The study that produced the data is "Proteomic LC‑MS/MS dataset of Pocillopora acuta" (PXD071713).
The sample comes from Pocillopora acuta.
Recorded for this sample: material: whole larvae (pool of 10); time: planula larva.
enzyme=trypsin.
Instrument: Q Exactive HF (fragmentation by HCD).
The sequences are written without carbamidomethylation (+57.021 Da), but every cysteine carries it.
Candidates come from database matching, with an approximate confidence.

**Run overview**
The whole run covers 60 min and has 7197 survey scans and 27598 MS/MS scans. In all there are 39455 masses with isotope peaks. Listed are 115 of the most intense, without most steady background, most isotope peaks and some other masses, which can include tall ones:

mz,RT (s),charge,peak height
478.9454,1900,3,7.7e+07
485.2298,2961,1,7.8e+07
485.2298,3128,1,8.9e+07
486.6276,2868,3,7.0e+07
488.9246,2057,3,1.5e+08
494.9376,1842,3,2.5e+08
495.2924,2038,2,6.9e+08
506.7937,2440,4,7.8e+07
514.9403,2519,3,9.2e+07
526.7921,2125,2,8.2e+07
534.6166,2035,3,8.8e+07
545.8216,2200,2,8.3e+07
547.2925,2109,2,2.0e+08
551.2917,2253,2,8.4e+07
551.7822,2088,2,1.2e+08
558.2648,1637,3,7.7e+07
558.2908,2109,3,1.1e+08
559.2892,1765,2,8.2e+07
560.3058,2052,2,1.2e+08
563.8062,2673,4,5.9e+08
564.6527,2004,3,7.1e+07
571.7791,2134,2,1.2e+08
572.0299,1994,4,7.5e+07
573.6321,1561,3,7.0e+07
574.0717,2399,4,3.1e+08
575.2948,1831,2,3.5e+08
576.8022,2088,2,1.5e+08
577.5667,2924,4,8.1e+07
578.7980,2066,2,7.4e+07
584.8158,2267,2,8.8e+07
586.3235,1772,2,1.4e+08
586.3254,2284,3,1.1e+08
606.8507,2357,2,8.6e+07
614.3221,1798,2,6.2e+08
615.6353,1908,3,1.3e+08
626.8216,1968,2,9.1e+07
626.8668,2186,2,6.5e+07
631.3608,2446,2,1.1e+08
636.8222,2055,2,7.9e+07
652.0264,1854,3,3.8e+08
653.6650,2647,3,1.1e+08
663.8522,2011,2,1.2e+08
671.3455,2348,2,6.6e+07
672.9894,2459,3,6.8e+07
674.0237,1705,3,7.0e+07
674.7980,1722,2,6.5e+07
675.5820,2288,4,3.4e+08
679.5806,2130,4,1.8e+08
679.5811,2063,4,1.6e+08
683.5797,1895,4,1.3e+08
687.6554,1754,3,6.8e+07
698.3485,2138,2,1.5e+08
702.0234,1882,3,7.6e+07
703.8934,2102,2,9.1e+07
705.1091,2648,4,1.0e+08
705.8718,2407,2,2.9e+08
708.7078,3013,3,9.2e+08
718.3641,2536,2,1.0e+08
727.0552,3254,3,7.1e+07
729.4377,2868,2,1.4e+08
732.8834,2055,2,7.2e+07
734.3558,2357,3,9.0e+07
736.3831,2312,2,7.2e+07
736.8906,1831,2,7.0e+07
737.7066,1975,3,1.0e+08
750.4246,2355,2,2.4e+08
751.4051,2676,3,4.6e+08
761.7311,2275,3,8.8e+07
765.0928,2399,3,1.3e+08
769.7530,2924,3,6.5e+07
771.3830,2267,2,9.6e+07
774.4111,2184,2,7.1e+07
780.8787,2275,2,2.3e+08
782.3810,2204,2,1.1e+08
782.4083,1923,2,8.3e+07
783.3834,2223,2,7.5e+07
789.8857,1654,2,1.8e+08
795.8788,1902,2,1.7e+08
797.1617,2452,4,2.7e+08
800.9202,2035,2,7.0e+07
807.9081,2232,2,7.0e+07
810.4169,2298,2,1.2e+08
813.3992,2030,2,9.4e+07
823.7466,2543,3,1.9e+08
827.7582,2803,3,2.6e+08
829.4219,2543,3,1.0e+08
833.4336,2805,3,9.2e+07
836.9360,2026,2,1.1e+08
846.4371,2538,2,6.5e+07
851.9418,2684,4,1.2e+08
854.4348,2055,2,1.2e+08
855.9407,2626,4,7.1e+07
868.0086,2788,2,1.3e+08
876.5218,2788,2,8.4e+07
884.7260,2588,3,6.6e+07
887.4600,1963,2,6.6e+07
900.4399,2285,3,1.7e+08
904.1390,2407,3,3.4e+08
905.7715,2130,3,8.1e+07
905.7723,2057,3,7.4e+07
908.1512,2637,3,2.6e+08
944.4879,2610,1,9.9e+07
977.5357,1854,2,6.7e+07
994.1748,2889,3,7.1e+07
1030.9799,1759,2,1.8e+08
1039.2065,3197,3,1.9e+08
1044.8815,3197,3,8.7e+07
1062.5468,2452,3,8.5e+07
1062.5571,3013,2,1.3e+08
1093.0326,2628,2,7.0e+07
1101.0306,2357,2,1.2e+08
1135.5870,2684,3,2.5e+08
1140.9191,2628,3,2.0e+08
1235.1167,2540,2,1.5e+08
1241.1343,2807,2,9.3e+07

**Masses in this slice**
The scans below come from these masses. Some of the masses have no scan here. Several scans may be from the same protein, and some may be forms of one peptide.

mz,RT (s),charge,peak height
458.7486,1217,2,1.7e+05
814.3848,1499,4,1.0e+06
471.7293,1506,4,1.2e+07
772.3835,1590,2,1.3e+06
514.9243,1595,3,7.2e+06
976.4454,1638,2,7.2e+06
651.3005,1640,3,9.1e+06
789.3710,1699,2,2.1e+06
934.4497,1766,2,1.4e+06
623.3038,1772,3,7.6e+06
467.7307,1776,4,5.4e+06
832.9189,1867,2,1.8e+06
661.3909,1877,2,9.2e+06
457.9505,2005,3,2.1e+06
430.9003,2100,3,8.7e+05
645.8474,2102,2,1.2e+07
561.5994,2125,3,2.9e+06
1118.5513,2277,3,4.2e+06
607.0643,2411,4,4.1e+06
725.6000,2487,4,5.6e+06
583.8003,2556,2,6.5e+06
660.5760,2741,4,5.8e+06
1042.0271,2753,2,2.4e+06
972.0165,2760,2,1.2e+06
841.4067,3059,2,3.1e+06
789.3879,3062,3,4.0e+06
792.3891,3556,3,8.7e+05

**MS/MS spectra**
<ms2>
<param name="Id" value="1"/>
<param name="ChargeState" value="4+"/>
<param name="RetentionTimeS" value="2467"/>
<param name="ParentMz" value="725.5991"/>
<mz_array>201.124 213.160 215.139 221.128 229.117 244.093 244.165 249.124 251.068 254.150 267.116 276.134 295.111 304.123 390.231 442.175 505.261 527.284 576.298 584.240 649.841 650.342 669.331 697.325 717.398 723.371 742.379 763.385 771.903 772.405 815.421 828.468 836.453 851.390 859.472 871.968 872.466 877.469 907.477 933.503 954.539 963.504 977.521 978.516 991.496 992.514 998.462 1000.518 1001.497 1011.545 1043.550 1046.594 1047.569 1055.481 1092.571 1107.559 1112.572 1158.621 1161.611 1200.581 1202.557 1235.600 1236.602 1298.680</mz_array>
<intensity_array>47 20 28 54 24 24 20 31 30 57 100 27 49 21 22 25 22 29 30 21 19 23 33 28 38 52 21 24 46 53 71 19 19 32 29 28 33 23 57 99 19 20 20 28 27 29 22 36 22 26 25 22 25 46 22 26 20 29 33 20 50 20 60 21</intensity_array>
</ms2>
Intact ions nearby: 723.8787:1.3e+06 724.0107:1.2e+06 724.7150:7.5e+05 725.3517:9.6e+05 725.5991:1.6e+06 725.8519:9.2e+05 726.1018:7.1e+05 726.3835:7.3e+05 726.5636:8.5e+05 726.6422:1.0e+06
Call: MYFQDQSGQAISPFHDIPLFADKDK with an M+1 precursor 90%
Annotated peaks:
390.231  y3+
505.261  y4+
576.298  y5+
723.371  y6+
836.453  y7+
933.503  y8+
1046.594  y9+
1161.611  y10+
1298.680  y11+
649.841  y11++
771.903  y13++
815.421  y14++
871.968  y15++
907.477  y16++
1043.550  y19++
1107.559  y20++
295.111  b2+
442.175  b3+
763.385  y13-NH3++
991.496  y18-NH3++
267.116  a2+
650.342  y11++ isotope
772.405  y13++ isotope
872.466  y15++ isotope

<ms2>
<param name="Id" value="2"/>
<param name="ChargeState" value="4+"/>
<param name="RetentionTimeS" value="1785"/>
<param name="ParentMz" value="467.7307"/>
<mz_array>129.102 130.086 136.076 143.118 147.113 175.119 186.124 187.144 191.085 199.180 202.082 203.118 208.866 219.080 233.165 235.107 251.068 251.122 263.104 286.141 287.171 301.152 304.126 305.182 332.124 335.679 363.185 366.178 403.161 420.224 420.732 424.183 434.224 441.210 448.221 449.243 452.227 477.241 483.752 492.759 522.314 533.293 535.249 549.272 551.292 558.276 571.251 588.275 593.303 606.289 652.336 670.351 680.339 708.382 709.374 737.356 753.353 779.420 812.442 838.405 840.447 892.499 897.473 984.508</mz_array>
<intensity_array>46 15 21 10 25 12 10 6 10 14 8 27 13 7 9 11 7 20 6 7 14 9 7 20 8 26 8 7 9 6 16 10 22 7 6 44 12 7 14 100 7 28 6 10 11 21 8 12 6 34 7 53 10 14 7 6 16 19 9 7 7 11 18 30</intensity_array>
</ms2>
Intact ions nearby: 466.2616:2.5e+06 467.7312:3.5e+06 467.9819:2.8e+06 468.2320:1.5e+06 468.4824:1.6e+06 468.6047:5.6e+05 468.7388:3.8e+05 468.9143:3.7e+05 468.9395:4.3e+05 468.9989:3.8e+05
Call: GKDFSAFM[+15.9949]AGGIHVEGTK 99%
Annotated peaks:
147.113  y1+
305.182  y3+
434.224  y4+
533.293  y5+
670.351  y6+
335.679  y6++
840.447  y8+
420.732  y8++
897.473  y9+
449.243  y9++
558.276  y11++
186.124  b2+
301.152  b3+
448.221  b4+
535.249  b5+
606.289  b6+
753.353  b7+
129.102  y1-H2O+
130.086  y1-NH3+
287.171  y3-H2O+
652.336  y6-H2O+
549.272  y11-H2O++
588.275  b6-H2O+
420.224  a4+
191.085  internal M[+15.9949]A-CO
219.080  internal M[+15.9949]A
235.107  internal FS
263.104  internal DF
286.141  internal VEG
366.178  internal HVE

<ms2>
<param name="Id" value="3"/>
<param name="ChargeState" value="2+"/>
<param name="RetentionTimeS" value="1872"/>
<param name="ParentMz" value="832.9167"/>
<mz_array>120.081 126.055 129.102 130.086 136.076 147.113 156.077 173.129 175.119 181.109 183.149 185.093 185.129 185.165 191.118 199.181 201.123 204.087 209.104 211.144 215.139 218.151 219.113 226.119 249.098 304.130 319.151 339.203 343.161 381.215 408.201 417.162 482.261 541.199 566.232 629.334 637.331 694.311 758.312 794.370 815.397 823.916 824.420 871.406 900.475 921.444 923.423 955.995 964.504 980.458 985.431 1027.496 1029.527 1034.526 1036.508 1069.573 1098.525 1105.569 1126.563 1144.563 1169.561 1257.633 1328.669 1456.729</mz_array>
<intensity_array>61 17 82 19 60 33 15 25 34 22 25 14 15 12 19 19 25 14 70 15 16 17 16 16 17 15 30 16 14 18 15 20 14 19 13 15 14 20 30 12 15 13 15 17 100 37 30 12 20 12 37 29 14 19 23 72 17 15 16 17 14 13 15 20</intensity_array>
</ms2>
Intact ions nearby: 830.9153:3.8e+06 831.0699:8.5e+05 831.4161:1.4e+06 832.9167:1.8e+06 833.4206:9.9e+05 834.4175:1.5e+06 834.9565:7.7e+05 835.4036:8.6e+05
Call: HAQALDSAELFTYAK 99%
Annotated peaks:
147.113  y1+
218.151  y2+
381.215  y3+
482.261  y4+
629.334  y5+
1029.527  y9+
1144.563  y10+
1257.633  y11+
1328.669  y12+
1456.729  y13+
209.104  b2+
408.201  b4+
794.370  b8+
923.423  b9+
1036.508  b10+
129.102  y1-H2O+
130.086  y1-NH3+
201.123  y2-NH3+
1126.563  y10-H2O+
319.151  b3-H2O+
181.109  a2+
823.916  parent-H2O++
824.420  parent-NH3++
120.081  Imm-F
136.076  Imm-Y

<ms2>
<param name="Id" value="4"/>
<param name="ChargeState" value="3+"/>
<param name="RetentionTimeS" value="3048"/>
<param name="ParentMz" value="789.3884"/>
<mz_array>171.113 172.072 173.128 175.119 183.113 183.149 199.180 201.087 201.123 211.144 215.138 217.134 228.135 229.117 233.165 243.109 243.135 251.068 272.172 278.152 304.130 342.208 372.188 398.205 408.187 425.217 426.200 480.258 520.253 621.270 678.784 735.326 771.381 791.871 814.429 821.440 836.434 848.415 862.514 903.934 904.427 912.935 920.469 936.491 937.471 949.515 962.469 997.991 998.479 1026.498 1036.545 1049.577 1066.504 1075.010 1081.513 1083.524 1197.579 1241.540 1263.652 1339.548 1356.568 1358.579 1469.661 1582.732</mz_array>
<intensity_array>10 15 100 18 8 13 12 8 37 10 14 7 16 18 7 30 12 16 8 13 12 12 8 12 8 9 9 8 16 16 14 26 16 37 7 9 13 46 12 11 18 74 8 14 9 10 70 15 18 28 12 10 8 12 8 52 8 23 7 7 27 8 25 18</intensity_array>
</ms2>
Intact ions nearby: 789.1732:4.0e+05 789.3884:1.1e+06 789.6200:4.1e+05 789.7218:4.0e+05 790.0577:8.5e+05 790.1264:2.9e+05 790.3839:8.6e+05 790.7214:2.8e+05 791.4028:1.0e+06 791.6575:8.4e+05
Call: SLNGAVELLLGCFREEDGQMK 99%
Annotated peaks:
278.152  y2+
1356.568  y11+
678.784  y11++
1469.661  y12+
735.326  y12++
1582.732  y13+
791.871  y13++
848.415  y14++
912.935  y15++
962.469  y16++
997.991  y17++
1026.498  y18++
1083.524  y19++
201.123  b2+
372.188  b4+
1339.548  y11-NH3+
903.934  y15-H2O++
904.427  y15-NH3++
1075.010  y19-NH3++
183.113  b2-H2O+
425.217  b5-H2O+
426.200  b5-NH3+
173.128  a2+
171.113  internal AV
172.072  internal NG
215.138  internal EL-CO
228.135  internal LN
229.117  internal VE
243.109  internal NGA
243.135  internal EL

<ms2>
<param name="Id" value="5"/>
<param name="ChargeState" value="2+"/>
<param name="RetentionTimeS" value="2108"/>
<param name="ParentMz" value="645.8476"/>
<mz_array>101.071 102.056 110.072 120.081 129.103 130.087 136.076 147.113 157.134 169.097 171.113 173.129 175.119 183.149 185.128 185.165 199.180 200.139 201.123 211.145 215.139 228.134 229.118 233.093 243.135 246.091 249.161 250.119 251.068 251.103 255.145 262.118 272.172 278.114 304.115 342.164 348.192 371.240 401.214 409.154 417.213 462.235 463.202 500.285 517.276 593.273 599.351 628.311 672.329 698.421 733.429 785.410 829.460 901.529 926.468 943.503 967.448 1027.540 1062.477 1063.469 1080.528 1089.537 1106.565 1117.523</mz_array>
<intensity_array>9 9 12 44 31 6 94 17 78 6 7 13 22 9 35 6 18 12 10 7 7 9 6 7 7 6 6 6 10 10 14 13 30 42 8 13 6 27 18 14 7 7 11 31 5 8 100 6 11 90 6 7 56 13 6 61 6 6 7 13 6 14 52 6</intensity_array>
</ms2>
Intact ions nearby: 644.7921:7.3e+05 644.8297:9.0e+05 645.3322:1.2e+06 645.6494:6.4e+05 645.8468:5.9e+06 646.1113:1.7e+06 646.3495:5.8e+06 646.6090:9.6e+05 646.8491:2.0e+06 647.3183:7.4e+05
Call: AIYNMVVEVPR 99%
Annotated peaks:
175.119  y1+
272.172  y2+
371.240  y3+
500.285  y4+
599.351  y5+
698.421  y6+
829.460  y7+
943.503  y8+
1106.565  y9+
185.128  b2+
348.192  b3+
462.235  b4+
593.273  b5+
255.145  y2-NH3+
926.468  y8-NH3+
1089.537  y9-NH3+
157.134  a2+
201.123  internal VE-CO
229.118  internal VE
246.091  internal NM
250.119  internal YN-CO
278.114  internal YN
409.154  internal YNM
102.056  Imm-E
136.076  Imm-Y

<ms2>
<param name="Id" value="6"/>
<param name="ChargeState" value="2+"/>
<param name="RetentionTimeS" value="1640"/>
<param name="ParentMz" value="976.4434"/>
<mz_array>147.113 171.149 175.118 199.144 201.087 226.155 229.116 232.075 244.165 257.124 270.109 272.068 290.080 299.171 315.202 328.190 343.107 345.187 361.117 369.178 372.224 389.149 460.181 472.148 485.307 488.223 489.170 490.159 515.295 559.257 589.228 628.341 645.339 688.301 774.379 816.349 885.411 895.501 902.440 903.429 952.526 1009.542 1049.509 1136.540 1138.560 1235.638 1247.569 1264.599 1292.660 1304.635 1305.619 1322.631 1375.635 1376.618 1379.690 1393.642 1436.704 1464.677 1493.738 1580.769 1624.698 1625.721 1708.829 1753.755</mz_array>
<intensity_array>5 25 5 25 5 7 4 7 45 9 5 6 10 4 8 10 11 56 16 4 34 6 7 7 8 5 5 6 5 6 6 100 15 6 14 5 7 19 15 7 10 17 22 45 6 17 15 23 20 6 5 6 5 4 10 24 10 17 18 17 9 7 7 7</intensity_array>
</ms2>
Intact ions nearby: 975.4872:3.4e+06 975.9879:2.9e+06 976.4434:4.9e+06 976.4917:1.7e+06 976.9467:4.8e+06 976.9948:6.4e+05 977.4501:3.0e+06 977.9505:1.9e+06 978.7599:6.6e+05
Call: VVECAEQSFQECIGAPK 99%
Annotated peaks:
147.113  y1+
244.165  y2+
315.202  y3+
372.224  y4+
485.307  y5+
645.339  y6+
774.379  y7+
902.440  y8+
1049.509  y9+
1136.540  y10+
1264.599  y11+
1393.642  y12+
1464.677  y13+
1624.698  y14+
1753.755  y15+
199.144  b2+
328.190  b3+
488.223  b4+
559.257  b5+
688.301  b6+
816.349  b7+
226.155  y2-H2O+
885.411  y8-NH3+
1247.569  y11-NH3+
1375.635  y12-H2O+
1376.618  y12-NH3+
171.149  a2+
201.087  internal AE
232.075  internal CA
272.068  internal EC-H2O
290.080  internal EC
343.107  internal ECA-H2O
361.117  internal ECA
389.149  internal VEC
490.159  internal ECAE

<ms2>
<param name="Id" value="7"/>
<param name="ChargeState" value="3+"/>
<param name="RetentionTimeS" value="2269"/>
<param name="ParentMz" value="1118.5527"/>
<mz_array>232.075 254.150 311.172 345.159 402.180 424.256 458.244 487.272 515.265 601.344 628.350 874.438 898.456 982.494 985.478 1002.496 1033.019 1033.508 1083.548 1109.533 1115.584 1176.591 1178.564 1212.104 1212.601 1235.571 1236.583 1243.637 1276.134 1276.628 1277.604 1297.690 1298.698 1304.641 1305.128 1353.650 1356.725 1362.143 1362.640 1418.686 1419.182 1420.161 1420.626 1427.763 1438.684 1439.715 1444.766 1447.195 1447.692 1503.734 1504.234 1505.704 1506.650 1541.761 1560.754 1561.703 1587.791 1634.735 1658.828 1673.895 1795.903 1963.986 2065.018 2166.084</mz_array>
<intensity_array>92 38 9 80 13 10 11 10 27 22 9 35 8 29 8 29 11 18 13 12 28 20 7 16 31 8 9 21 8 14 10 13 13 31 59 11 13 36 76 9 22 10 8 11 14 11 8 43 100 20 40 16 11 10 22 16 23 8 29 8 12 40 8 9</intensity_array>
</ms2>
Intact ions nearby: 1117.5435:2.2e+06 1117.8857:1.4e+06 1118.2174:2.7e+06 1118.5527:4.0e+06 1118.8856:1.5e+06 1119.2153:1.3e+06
Call: ACIIGIDGGAAWTTNGHACALQLQGSEGANIAR 90%
Annotated peaks:
601.344  y6+
874.438  y9+
1002.496  y10+
1115.584  y11+
1243.637  y12+
1356.725  y13+
1427.763  y14+
1587.791  y15+
1658.828  y16+
1277.604  y25++
232.075  b2+
345.159  b3+
458.244  b4+
515.265  b5+
628.350  b6+
985.478  y10-NH3+
487.272  a5+

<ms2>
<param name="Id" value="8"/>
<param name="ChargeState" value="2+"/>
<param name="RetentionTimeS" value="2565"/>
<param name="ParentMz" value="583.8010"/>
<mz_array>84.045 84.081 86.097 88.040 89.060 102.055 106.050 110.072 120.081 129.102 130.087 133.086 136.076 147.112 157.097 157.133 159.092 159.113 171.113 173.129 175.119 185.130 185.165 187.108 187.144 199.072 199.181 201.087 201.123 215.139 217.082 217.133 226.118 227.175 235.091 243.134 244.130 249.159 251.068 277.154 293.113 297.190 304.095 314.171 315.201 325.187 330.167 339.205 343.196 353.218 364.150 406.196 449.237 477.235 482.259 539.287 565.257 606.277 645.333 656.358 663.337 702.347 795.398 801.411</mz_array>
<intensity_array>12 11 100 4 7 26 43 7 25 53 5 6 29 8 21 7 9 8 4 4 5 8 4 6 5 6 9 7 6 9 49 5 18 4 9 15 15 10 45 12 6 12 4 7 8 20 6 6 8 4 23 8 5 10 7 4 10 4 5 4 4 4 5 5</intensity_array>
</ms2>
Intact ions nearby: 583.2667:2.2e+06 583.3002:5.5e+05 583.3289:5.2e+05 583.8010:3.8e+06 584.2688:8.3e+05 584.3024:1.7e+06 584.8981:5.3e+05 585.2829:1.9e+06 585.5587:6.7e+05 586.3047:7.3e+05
Call: GVSVIAEYLES 99%
Annotated peaks:
106.050  y1+
235.091  y2+
157.097  b2+
244.130  b3+
343.196  b4+
656.358  b7+
88.040  y1-H2O+
217.082  y2-H2O+
330.167  y3-H2O+
226.118  b3-H2O+
325.187  b4-H2O+
801.411  b8-H2O+
129.102  a2+
315.201  a4+
157.133  internal IA-CO
159.113  internal VS-CO
185.130  internal IA
187.108  internal VS
201.087  internal AE
215.139  internal LE-CO
243.134  internal LE
249.159  internal YL-CO
277.154  internal YL
293.113  internal EY
314.171  internal IAE
364.150  internal AEY
406.196  internal EYL
477.235  internal IAEY
84.045  Imm-E-H2O
86.097  Imm-L/I
102.055  Imm-E
136.076  Imm-Y

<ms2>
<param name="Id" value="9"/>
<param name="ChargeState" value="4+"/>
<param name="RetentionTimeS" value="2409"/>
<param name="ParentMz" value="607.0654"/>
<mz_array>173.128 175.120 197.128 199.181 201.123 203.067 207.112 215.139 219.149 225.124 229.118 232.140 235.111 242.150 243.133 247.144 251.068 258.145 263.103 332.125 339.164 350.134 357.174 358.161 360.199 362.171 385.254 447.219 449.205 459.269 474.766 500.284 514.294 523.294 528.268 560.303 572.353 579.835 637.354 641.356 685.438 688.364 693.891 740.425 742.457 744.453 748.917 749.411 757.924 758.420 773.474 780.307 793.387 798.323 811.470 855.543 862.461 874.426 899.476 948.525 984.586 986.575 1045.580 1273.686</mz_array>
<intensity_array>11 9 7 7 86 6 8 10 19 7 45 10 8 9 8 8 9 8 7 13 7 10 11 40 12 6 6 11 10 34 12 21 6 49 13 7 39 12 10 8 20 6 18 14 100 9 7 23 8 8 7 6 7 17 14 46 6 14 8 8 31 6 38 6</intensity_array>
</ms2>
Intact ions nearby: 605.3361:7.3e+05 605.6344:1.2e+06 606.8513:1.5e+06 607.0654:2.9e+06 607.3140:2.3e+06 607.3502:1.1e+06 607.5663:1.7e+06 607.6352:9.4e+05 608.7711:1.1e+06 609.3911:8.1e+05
Call: VFDSFSDIQLDIPHAHTLLEK 99%
Annotated peaks:
740.425  y6+
811.470  y7+
948.525  y8+
474.766  y8++
1045.580  y9+
523.294  y9++
579.835  y10++
1273.686  y11+
637.354  y11++
693.891  y12++
757.924  y13++
247.144  b2+
362.171  b3+
449.205  b4+
798.323  b7+
258.145  y2-H2O+
514.294  y9-H2O++
748.917  y13-H2O++
749.411  y13-NH3++
219.149  a2+
332.125  internal FDS-H2O
350.134  internal FDS
357.174  internal DIQ
758.420  y13++ isotope
Apparently also in the isolation window: DIELGLIVQGR/2 at m/z 606.85, with y1+ 175.120, b2+ 229.118, y2+ 232.140, b3+ 358.161, y3+ 360.199, y4+ 459.269, b5+ 528.268, y5+ 572.353, y6+ 685.438, y7+ 742.457, y8+ 855.543, y9+ 984.586

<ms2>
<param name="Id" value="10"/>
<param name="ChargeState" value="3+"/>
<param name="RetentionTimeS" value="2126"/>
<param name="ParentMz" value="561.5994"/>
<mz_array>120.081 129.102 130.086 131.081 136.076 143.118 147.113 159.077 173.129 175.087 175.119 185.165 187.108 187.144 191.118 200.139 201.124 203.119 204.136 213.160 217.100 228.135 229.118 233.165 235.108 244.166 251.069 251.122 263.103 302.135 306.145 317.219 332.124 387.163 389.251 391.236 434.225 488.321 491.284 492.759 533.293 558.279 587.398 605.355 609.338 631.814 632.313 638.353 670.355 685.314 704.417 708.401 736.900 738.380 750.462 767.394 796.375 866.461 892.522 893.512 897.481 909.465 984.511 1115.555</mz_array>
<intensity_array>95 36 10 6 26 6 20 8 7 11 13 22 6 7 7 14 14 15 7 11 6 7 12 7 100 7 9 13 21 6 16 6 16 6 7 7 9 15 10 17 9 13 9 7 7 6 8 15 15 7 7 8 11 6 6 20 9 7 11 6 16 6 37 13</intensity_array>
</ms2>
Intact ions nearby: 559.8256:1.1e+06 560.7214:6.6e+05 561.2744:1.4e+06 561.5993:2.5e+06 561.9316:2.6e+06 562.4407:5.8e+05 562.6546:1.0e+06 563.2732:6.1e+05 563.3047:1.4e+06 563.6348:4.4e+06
Relative to scan 2, the neutral mass is about 185.12 Da lighter. Shared peaks include that scan's y1+, y4+, y5+, y6+, y9+ and y11++. Moved by the same mass: scan 2's b4+ to 263.103 (b2+ here).
Call: DFSAFM[+15.9949]AGGIHVEGTK 99%
Annotated peaks:
147.113  y1+
434.225  y4+
533.293  y5+
670.355  y6+
897.481  y9+
1115.555  y11+
558.279  y11++
631.814  y12++
263.103  b2+
129.102  y1-H2O+
130.086  y1-NH3+
332.124  b3-H2O+
235.108  a2+
228.135  internal GGI
306.145  internal FSA
120.081  Imm-F
632.313  y12++ isotope

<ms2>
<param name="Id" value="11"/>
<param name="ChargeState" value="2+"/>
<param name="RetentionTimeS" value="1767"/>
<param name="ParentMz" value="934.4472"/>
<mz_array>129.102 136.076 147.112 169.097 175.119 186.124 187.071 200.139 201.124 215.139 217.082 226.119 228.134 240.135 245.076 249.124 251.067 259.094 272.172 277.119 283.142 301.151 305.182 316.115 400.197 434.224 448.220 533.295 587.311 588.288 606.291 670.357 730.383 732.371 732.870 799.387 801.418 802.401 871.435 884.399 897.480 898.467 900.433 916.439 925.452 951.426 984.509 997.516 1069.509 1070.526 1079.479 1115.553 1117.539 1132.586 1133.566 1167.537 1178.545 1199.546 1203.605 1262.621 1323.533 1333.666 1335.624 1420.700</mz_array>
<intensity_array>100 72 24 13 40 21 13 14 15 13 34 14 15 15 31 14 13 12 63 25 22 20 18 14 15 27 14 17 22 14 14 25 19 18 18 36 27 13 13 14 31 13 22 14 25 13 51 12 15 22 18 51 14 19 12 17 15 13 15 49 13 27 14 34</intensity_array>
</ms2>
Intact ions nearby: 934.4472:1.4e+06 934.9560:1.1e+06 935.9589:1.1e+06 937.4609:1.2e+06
The same neutral mass as scan 2, in a different charge state and at about the same time. The peaks in common include scan 2's b4+, b6+, y1+, y3+, y4+, y5+, y6+ and y9+.
Call: GKDFSAFM[+15.9949]AGGIHVEGTK 90%
Annotated peaks:
147.112  y1+
305.182  y3+
434.224  y4+
533.295  y5+
670.357  y6+
897.480  y9+
1115.553  y11+
1262.621  y12+
1333.666  y13+
1420.700  y14+
186.124  b2+
301.151  b3+
448.220  b4+
606.291  b6+
1335.624  b13+
129.102  y1-H2O+
169.097  b2-NH3+
283.142  b3-H2O+
925.452  parent-H2O++
228.134  internal GGI

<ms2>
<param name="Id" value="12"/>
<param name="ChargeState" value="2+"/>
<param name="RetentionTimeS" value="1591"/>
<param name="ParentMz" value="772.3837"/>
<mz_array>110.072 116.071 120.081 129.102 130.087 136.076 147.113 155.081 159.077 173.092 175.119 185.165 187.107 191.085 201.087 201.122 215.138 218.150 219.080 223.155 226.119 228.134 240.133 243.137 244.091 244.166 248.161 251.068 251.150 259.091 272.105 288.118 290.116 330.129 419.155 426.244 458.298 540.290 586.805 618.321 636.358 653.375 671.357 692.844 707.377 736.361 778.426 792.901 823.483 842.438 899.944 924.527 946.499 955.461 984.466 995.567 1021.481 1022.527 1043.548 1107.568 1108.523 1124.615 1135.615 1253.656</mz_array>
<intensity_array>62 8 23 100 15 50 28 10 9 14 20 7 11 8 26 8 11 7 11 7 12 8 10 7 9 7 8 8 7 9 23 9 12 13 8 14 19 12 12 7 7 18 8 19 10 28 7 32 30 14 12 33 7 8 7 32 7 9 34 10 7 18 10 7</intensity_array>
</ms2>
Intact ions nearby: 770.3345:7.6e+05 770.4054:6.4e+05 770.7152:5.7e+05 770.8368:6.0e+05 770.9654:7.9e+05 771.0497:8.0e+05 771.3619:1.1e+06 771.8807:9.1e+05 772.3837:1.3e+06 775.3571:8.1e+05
Call: MSAEEATGILNHAAK with an M+1 precursor 99%
Annotated peaks:
147.113  y1+
218.150  y2+
426.244  y4+
540.290  y5+
653.375  y6+
823.483  y8+
924.527  y9+
995.567  y10+
1124.615  y11+
1253.656  y12+
219.080  b2+
290.116  b3+
419.155  b4+
129.102  y1-H2O+
130.087  y1-NH3+
201.122  y2-NH3+
636.358  y6-NH3+
1107.568  y11-NH3+
618.321  y12-H2O++
272.105  b3-H2O+
191.085  a2+
288.118  internal SAE
330.129  internal AEE
110.072  Imm-H

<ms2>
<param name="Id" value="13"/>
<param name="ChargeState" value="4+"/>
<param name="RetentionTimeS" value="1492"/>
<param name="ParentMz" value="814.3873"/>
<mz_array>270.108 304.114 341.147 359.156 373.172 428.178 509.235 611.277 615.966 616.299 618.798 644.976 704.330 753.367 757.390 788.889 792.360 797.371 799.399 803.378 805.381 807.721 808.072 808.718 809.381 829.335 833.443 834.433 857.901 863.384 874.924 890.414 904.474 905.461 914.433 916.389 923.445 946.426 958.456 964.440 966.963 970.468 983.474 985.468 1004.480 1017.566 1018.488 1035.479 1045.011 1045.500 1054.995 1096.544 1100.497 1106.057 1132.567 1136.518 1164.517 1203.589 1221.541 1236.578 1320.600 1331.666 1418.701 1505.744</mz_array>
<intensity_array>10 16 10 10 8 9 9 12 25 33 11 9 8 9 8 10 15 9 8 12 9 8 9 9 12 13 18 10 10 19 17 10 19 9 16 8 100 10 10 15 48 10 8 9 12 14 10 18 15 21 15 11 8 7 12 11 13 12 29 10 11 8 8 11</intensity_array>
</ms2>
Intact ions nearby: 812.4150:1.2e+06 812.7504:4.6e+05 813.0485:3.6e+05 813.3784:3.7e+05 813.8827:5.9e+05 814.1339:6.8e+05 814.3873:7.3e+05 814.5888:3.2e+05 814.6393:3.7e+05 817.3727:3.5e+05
Call: unidentified

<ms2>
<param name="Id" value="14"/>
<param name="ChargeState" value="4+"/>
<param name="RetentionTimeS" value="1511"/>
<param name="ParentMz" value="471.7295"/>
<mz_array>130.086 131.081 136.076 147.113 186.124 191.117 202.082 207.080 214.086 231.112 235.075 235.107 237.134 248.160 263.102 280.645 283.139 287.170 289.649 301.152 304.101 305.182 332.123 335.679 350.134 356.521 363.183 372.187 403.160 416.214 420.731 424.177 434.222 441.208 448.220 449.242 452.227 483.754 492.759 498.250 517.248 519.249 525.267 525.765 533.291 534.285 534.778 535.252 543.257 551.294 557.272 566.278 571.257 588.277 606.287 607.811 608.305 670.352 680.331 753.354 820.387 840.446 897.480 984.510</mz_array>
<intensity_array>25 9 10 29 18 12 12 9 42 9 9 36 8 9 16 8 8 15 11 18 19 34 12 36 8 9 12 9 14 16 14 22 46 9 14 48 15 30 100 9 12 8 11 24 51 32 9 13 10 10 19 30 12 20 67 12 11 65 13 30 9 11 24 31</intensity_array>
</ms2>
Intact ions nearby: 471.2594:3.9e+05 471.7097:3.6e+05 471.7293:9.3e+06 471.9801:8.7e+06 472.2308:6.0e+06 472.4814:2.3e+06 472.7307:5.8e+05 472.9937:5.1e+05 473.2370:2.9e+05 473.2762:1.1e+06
Call: unknown

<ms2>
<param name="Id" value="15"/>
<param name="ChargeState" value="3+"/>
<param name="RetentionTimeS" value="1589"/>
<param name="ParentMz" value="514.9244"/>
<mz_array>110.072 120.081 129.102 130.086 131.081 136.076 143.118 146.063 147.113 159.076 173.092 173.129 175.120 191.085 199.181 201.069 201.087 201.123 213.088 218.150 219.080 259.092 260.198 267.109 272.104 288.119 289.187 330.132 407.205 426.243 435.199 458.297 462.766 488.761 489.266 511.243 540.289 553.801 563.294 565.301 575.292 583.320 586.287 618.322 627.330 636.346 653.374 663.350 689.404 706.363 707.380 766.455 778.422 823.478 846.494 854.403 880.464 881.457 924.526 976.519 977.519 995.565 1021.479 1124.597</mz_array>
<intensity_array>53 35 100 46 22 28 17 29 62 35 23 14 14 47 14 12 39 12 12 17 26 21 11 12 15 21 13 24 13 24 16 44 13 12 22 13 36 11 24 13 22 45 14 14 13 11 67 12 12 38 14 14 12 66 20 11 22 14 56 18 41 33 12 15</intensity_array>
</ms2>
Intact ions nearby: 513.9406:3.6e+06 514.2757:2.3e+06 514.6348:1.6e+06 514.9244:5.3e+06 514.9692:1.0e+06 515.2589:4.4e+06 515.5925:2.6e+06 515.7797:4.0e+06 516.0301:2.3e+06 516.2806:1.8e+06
Call: MSAEEATGILNHAAK 99%
Annotated peaks:
147.113  y1+
218.150  y2+
289.187  y3+
426.243  y4+
540.289  y5+
653.374  y6+
766.455  y7+
823.478  y8+
924.526  y9+
462.766  y9++
995.565  y10+
1124.597  y11+
627.330  y12++
706.363  y14++
219.080  b2+
129.102  y1-H2O+
130.086  y1-NH3+
201.123  y2-NH3+
636.346  y6-NH3+
553.801  y11-H2O++
618.322  y12-H2O++
201.069  b2-H2O+
272.104  b3-H2O+
191.085  a2+
131.081  internal SA-CO
159.076  internal SA
173.092  internal AT
201.087  internal AE
259.092  internal EE
288.119  internal SAE
330.132  internal AEE
110.072  Imm-H

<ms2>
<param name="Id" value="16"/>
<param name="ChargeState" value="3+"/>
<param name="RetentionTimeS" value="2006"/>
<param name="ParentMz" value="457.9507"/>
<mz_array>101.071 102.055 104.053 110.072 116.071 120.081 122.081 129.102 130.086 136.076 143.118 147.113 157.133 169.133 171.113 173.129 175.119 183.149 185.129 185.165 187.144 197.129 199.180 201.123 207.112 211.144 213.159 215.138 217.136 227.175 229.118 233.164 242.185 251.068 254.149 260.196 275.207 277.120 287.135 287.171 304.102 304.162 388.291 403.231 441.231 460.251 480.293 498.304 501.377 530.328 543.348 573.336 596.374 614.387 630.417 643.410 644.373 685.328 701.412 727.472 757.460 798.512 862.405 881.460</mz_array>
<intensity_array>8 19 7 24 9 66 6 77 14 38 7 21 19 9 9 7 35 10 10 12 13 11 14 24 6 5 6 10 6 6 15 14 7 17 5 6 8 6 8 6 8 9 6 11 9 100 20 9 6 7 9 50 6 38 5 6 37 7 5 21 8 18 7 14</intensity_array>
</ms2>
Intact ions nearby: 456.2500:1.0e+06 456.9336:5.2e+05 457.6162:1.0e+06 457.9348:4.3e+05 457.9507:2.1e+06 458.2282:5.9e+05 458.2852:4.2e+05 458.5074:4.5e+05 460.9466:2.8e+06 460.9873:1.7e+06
Call: ELRVPFELLKK 95%
Annotated peaks:
147.113  y1+
275.207  y2+
388.291  y3+
501.377  y4+
630.417  y5+
498.304  b4+
129.102  y1-H2O+
130.086  y1-NH3+
480.293  b4-H2O+
102.055  a1+
215.138  a2+
120.081  Imm-F
Apparently also in the isolation window: KLSTIALALGVER/3 at m/z 457.62, with y1+ 175.119, b2+ 242.185, y2+ 304.162, y3+ 403.231, y4+ 460.251, b5+ 543.348, y5+ 573.336, b6+ 614.387, y6+ 644.373, b7+ 727.472, y7+ 757.460, b8+ 798.512

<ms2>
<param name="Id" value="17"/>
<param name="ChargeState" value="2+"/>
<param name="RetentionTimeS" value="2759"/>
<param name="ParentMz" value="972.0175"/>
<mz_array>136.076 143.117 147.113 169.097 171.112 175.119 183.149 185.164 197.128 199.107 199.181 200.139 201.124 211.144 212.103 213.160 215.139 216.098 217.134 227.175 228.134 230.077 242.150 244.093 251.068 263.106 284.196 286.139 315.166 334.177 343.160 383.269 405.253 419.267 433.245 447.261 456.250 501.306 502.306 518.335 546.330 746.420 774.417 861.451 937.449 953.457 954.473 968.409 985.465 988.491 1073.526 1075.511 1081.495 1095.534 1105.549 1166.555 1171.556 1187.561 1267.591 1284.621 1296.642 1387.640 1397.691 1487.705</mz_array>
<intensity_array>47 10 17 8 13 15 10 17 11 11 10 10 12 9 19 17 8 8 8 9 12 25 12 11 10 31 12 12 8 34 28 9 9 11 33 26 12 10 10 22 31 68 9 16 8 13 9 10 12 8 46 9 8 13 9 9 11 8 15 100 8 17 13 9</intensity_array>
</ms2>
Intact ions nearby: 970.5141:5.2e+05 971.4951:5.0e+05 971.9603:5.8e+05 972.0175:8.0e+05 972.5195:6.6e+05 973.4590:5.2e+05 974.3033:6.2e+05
Call: IVYGLLPNPDDPFGQLGK 99%
Annotated peaks:
147.113  y1+
502.306  y5+
746.420  y7+
861.451  y8+
1073.526  y10+
1187.561  y11+
1284.621  y12+
1397.691  y13+
213.160  b2+
433.245  b4+
546.330  b5+
1267.591  y12-NH3+
185.164  a2+
405.253  a4+
518.335  a5+
143.117  internal GL-CO
171.112  internal GL
183.149  internal LP-CO
199.181  internal LL-CO
211.144  internal LP
212.103  internal PN
227.175  internal LL
242.150  internal QL
284.196  internal GLL
334.177  internal YGL
447.261  internal YGLL
136.076  Imm-Y

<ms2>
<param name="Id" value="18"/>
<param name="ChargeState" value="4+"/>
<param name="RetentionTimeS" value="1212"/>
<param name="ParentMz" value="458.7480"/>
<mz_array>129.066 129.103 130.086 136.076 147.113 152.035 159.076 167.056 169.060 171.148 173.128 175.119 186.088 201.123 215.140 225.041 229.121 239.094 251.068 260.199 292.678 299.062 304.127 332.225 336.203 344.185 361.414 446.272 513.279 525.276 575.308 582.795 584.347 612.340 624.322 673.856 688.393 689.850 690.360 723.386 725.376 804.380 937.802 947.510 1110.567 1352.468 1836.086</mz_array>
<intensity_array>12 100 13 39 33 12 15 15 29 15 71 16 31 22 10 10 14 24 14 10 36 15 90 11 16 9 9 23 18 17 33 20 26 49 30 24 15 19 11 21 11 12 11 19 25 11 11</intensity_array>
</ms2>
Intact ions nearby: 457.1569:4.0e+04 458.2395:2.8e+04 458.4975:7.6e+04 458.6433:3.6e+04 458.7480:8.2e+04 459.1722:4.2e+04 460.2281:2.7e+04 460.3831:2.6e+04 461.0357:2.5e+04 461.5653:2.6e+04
Call: GQTVVVHYTGTLENGKK with an M+1 precursor 99%
Annotated peaks:
147.113  y1+
332.225  y3+
446.272  y4+
575.308  y5+
688.393  y6+
947.510  y9+
1110.567  y10+
624.322  y11++
673.856  y12++
723.386  y13++
186.088  b2+
584.347  b6+
129.103  y1-H2O+
130.086  y1-NH3+
169.060  b2-NH3+
336.203  internal VVH
136.076  Imm-Y

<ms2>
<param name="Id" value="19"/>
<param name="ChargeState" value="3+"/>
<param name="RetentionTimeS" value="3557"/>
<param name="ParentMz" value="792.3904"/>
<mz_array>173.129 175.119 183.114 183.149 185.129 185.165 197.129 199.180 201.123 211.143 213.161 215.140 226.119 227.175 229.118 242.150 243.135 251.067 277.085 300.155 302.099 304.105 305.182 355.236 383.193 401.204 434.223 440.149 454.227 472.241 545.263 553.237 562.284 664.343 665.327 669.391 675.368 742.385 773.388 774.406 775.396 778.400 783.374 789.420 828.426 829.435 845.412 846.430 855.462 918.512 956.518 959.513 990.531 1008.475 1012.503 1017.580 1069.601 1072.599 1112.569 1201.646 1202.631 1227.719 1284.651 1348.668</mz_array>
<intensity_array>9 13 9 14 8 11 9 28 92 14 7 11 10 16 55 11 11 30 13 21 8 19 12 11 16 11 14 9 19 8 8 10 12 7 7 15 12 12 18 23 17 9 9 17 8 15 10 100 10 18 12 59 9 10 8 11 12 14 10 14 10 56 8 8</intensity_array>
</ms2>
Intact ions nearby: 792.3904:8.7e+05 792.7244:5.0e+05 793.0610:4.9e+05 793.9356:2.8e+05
Call: DLATAYDIYM[+15.9949]ELIGNLQEGTK with an M+1 precursor 90%
Annotated peaks:
305.182  y3+
434.223  y4+
562.284  y5+
675.368  y6+
846.430  y8+
959.513  y9+
1072.599  y10+
1201.646  y11+
1348.668  y12+
229.118  b2+
300.155  b3+
401.204  b4+
472.241  b5+
545.263  y5-NH3+
828.426  y8-H2O+
383.193  b4-H2O+
454.227  b5-H2O+
845.412  b8-H2O+
1008.475  b9-H2O+
201.123  a2+
185.129  internal LA
199.180  internal LI-CO
215.140  internal EL-CO
227.175  internal LI
242.150  internal LQ
243.135  internal EL
277.085  internal M[+15.9949]E
440.149  internal YM[+15.9949]E
829.435  y8-H2O+ isotope

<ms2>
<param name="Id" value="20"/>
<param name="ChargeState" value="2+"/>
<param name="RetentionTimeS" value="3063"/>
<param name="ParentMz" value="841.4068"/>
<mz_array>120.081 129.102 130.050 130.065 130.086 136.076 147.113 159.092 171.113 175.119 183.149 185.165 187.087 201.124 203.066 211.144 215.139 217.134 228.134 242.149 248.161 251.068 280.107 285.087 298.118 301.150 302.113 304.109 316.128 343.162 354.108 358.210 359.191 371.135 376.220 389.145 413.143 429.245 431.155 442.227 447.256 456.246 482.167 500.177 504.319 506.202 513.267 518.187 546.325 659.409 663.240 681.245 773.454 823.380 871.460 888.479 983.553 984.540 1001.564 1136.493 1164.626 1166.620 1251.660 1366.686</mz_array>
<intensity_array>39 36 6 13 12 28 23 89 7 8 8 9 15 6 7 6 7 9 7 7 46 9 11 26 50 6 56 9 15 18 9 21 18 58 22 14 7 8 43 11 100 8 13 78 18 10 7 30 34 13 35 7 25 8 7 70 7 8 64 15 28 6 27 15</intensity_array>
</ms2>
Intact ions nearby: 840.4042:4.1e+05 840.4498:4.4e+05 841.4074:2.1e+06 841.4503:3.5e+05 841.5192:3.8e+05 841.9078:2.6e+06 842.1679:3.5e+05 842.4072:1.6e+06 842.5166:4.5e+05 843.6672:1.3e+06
Call: [+42.0106]-SWDSYIDNLVAQTK 99%
Annotated peaks:
147.113  y1+
248.161  y2+
376.220  y3+
447.256  y4+
546.325  y5+
659.409  y6+
773.454  y7+
888.479  y8+
1001.564  y9+
1164.626  y10+
1251.660  y11+
1366.686  y12+
130.050  b1+
316.128  b2+
431.155  b3+
518.187  b4+
681.245  b5+
1136.493  b9+
129.102  y1-H2O+
130.086  y1-NH3+
358.210  y3-H2O+
359.191  y3-NH3+
429.245  y4-H2O+
871.460  y8-NH3+
983.553  y9-H2O+
984.540  y9-NH3+
298.118  b2-H2O+
413.143  b3-H2O+
500.177  b4-H2O+
663.240  b5-H2O+
171.113  internal VA
203.066  internal DS
228.134  internal NL
301.150  internal AQT
302.113  internal WD
343.162  internal IDN
371.135  internal WDS-H2O
389.145  internal WDS
442.227  internal DNLV
456.246  internal IDNL
136.076  Imm-Y
159.092  Imm-W

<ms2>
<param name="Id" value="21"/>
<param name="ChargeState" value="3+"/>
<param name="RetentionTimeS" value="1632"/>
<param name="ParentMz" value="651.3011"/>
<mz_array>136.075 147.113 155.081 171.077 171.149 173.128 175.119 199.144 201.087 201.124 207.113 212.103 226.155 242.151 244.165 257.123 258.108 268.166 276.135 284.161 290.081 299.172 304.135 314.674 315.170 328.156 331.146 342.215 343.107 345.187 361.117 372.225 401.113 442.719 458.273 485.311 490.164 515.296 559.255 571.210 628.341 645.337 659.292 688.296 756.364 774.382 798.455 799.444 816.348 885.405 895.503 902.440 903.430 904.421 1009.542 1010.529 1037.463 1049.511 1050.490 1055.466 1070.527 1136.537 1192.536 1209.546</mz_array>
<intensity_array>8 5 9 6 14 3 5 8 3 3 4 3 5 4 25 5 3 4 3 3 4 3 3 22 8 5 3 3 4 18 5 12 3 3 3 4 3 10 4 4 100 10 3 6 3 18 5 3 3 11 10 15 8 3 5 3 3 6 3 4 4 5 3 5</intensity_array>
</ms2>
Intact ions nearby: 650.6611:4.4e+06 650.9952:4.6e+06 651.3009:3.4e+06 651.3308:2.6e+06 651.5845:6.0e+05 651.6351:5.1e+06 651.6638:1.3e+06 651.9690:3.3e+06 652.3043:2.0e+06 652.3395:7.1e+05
Same neutral mass as scan 6, at another charge and at about the same time. Recurring here: scan 6's y2+, y4+, y5+, y6+, y7+, y8+, y9+ and y10+.
Call: VVECAEQSFQECIGAPK 99%
Annotated peaks:
147.113  y1+
244.165  y2+
372.225  y4+
485.311  y5+
645.337  y6+
774.382  y7+
902.440  y8+
1049.511  y9+
1136.537  y10+
199.144  b2+
559.255  b5+
688.296  b6+
816.348  b7+
226.155  y2-H2O+
756.364  y7-H2O+
885.405  y8-NH3+
442.719  y8-H2O++
171.149  a2+
242.151  internal IGA
331.146  internal CIG
343.107  internal ECA-H2O
361.117  internal ECA
490.164  internal ECAE

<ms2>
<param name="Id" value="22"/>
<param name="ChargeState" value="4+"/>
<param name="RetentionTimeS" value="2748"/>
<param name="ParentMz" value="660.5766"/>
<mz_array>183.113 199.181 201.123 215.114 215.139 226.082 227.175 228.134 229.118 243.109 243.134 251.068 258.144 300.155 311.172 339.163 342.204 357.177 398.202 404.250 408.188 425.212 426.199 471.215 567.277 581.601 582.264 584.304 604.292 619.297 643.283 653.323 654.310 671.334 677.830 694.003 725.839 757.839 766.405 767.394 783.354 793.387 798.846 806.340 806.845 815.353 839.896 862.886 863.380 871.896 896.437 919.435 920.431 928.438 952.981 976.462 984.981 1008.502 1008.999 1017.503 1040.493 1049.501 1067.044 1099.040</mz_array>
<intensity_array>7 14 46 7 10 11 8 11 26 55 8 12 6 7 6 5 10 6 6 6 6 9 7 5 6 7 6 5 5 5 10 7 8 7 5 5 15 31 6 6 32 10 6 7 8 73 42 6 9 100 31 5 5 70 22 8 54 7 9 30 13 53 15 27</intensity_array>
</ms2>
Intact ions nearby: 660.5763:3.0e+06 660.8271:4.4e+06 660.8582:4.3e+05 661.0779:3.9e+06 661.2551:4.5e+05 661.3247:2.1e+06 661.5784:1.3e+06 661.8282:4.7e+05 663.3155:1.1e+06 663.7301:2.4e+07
Compared with scan 4, this peptide measures about 273.13 Da heavier. The peaks in common include scan 4's b2+. Moved by the same mass, divided by the ion's charge: that scan's y11++ to 815.353 (y13++ here), y12++ to 871.896 (y14++ here), y13++ to 928.438 (y15++ here), y14++ to 984.981 (y16++ here), y15++ to 1049.501 (y17++ here).
Call: SLNGAVELLLGCFREEDGQM[+15.9949]KEK 90%
Annotated peaks:
404.250  y3+
426.199  y7++
815.353  y13++
871.896  y14++
581.601  y14+++
928.438  y15++
619.297  y15+++
984.981  y16++
1049.501  y17++
1099.040  y18++
201.123  b2+
671.334  b7+
258.144  y2-H2O+
783.354  y13-CH4SO++
806.845  y13-NH3++
839.896  y14-CH4SO++
862.886  y14-H2O++
863.380  y14-NH3++
896.437  y15-CH4SO++
919.435  y15-H2O++
952.981  y16-CH4SO++
976.462  y16-NH3++
1017.503  y17-CH4SO++
1040.493  y17-H2O++
183.113  b2-H2O+
425.212  b5-H2O+
653.323  b7-H2O+
654.310  b7-NH3+
766.405  b8-H2O+
767.394  b8-NH3+
199.181  internal LL-CO
215.139  internal EL-CO
227.175  internal LL
228.134  internal LN
229.118  internal VE
243.109  internal NGA
243.134  internal EL
300.155  internal AVE
342.204  internal VEL
357.177  internal GAVE

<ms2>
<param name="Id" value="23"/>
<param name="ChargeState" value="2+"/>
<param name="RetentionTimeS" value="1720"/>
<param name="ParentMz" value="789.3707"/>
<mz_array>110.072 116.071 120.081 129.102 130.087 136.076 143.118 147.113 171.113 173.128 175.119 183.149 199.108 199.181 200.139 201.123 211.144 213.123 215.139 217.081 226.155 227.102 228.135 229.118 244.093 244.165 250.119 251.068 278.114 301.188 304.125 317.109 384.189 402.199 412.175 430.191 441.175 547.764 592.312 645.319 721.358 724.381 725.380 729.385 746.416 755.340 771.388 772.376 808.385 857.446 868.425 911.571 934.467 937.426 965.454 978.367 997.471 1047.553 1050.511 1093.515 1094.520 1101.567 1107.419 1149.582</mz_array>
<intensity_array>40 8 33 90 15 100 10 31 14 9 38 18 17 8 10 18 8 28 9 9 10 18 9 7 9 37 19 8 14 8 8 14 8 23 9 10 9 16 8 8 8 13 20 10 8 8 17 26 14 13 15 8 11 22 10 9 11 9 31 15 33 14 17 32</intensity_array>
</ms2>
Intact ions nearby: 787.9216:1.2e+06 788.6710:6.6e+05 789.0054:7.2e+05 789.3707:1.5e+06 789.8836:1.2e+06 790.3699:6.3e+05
Call: VAENAGACAVMSLER 90%
Annotated peaks:
175.119  y1+
965.454  y8+
1093.515  y10+
171.113  b2+
143.118  a2+

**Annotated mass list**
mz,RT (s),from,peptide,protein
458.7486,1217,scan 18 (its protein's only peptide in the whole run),GQTVVVHYTGTLENGKK with an M+1 precursor,peptidylprolyl isomerase (A0A3M6URF4) (rests on one peptide)
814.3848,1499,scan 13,not assigned,-
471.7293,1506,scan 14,not assigned,-
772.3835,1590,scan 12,MSAEEATGILNHAAK with an M+1 precursor,a variant or close relative of Inorganic pyrophosphatase (A0AAU9X9Q0)
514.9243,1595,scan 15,MSAEEATGILNHAAK,a variant or close relative of Inorganic pyrophosphatase (A0AAU9X9Q0)
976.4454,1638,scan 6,VVECAEQSFQECIGAPK,IMS import disulfide relay-system CHCH-CHCH-like Cx9C domain-containing protein (A0A3M6T8D6)
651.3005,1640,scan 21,VVECAEQSFQECIGAPK,IMS import disulfide relay-system CHCH-CHCH-like Cx9C domain-containing protein (A0A3M6T8D6)
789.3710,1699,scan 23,VAENAGACAVMSLER,pyridoxal 5'-phosphate synthase (glutamine hydrolyzing) (A0AAU9WG96)
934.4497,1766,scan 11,GKDFSAFM[+15.9949]AGGIHVEGTK,Profilin (A0AAU9XIT0)
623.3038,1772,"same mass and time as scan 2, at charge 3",GKDFSAFM[+15.9949]AGGIHVEGTK,Profilin (A0AAU9XIT0)
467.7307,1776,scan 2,GKDFSAFM[+15.9949]AGGIHVEGTK,Profilin (A0AAU9XIT0)
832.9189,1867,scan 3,HAQALDSAELFTYAK,pyridoxal 5'-phosphate synthase (glutamine hydrolyzing) (A0AAU9WG96)
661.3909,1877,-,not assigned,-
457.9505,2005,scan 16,ELRVPFELLKK,pyridoxal 5'-phosphate synthase (glutamine hydrolyzing) (A0AAU9WG96)
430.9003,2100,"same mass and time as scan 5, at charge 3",AIYNMVVEVPR,Inorganic pyrophosphatase (A0AAU9X9Q0)
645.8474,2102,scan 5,AIYNMVVEVPR,Inorganic pyrophosphatase (A0AAU9X9Q0)
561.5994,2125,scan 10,DFSAFM[+15.9949]AGGIHVEGTK,Profilin (A0AAU9XIT0)
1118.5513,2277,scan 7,ACIIGIDGGAAWTTNGHACALQLQGSEGANIAR,Profilin (A0AAU9XIT0)
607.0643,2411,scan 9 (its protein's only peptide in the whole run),VFDSFSDIQLDIPHAHTLLEK,Programmed cell death protein 4 (A0A3M6TRU8) (rests on one peptide)
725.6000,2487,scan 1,MYFQDQSGQAISPFHDIPLFADKDK with an M+1 precursor,Inorganic pyrophosphatase (A0AAU9X9Q0)
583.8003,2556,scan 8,GVSVIAEYLES,Profilin (A0AAU9XIT0)
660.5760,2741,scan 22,SLNGAVELLLGCFREEDGQM[+15.9949]KEK,IMS import disulfide relay-system CHCH-CHCH-like Cx9C domain-containing protein (A0A3M6T8D6)
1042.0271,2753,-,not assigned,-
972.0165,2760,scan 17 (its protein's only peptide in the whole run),IVYGLLPNPDDPFGQLGK,Uncharacterized protein (A0A3M6TUU8) (rests on one peptide)
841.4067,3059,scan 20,[+42.0106]-SWDSYIDNLVAQTK,Profilin (A0AAU9XIT0)
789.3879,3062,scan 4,SLNGAVELLLGCFREEDGQMK,IMS import disulfide relay-system CHCH-CHCH-like Cx9C domain-containing protein (A0A3M6T8D6)
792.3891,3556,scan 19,DLATAYDIYM[+15.9949]ELIGNLQEGTK with an M+1 precursor,BRO1 domain-containing protein (A0AAU9WZP3)

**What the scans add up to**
- Scans 1, 5, 12 and 15: 3 peptides of Inorganic pyrophosphatase (PMEA_00019791, A0AAU9X9Q0, Pocillopora meandrina) or of its close relatives.
- Scans 2, 7, 8, 10, 11 and 20: 5 peptides of Profilin (PMEA_00024382, A0AAU9XIT0, Pocillopora meandrina). These scans cover residues 26-39, 50-82, 86-103 and 151-161 of its 164 residues.
- Scans 3, 16 and 23: 3 peptides of pyridoxal 5'-phosphate synthase (glutamine hydrolyzing) (PMEA_00003947, A0AAU9WG96, Pocillopora meandrina). These scans cover residues 70-84 and 210-235 of its 323 residues.
- Scans 4, 6, 21 and 22: 3 peptides of IMS import disulfide relay-system CHCH-CHCH-like Cx9C domain-containing protein (pdam_00004326, A0A3M6T8D6, Pocillopora damicornis). These scans cover residues 58-80 and 99-115 of its 139 residues.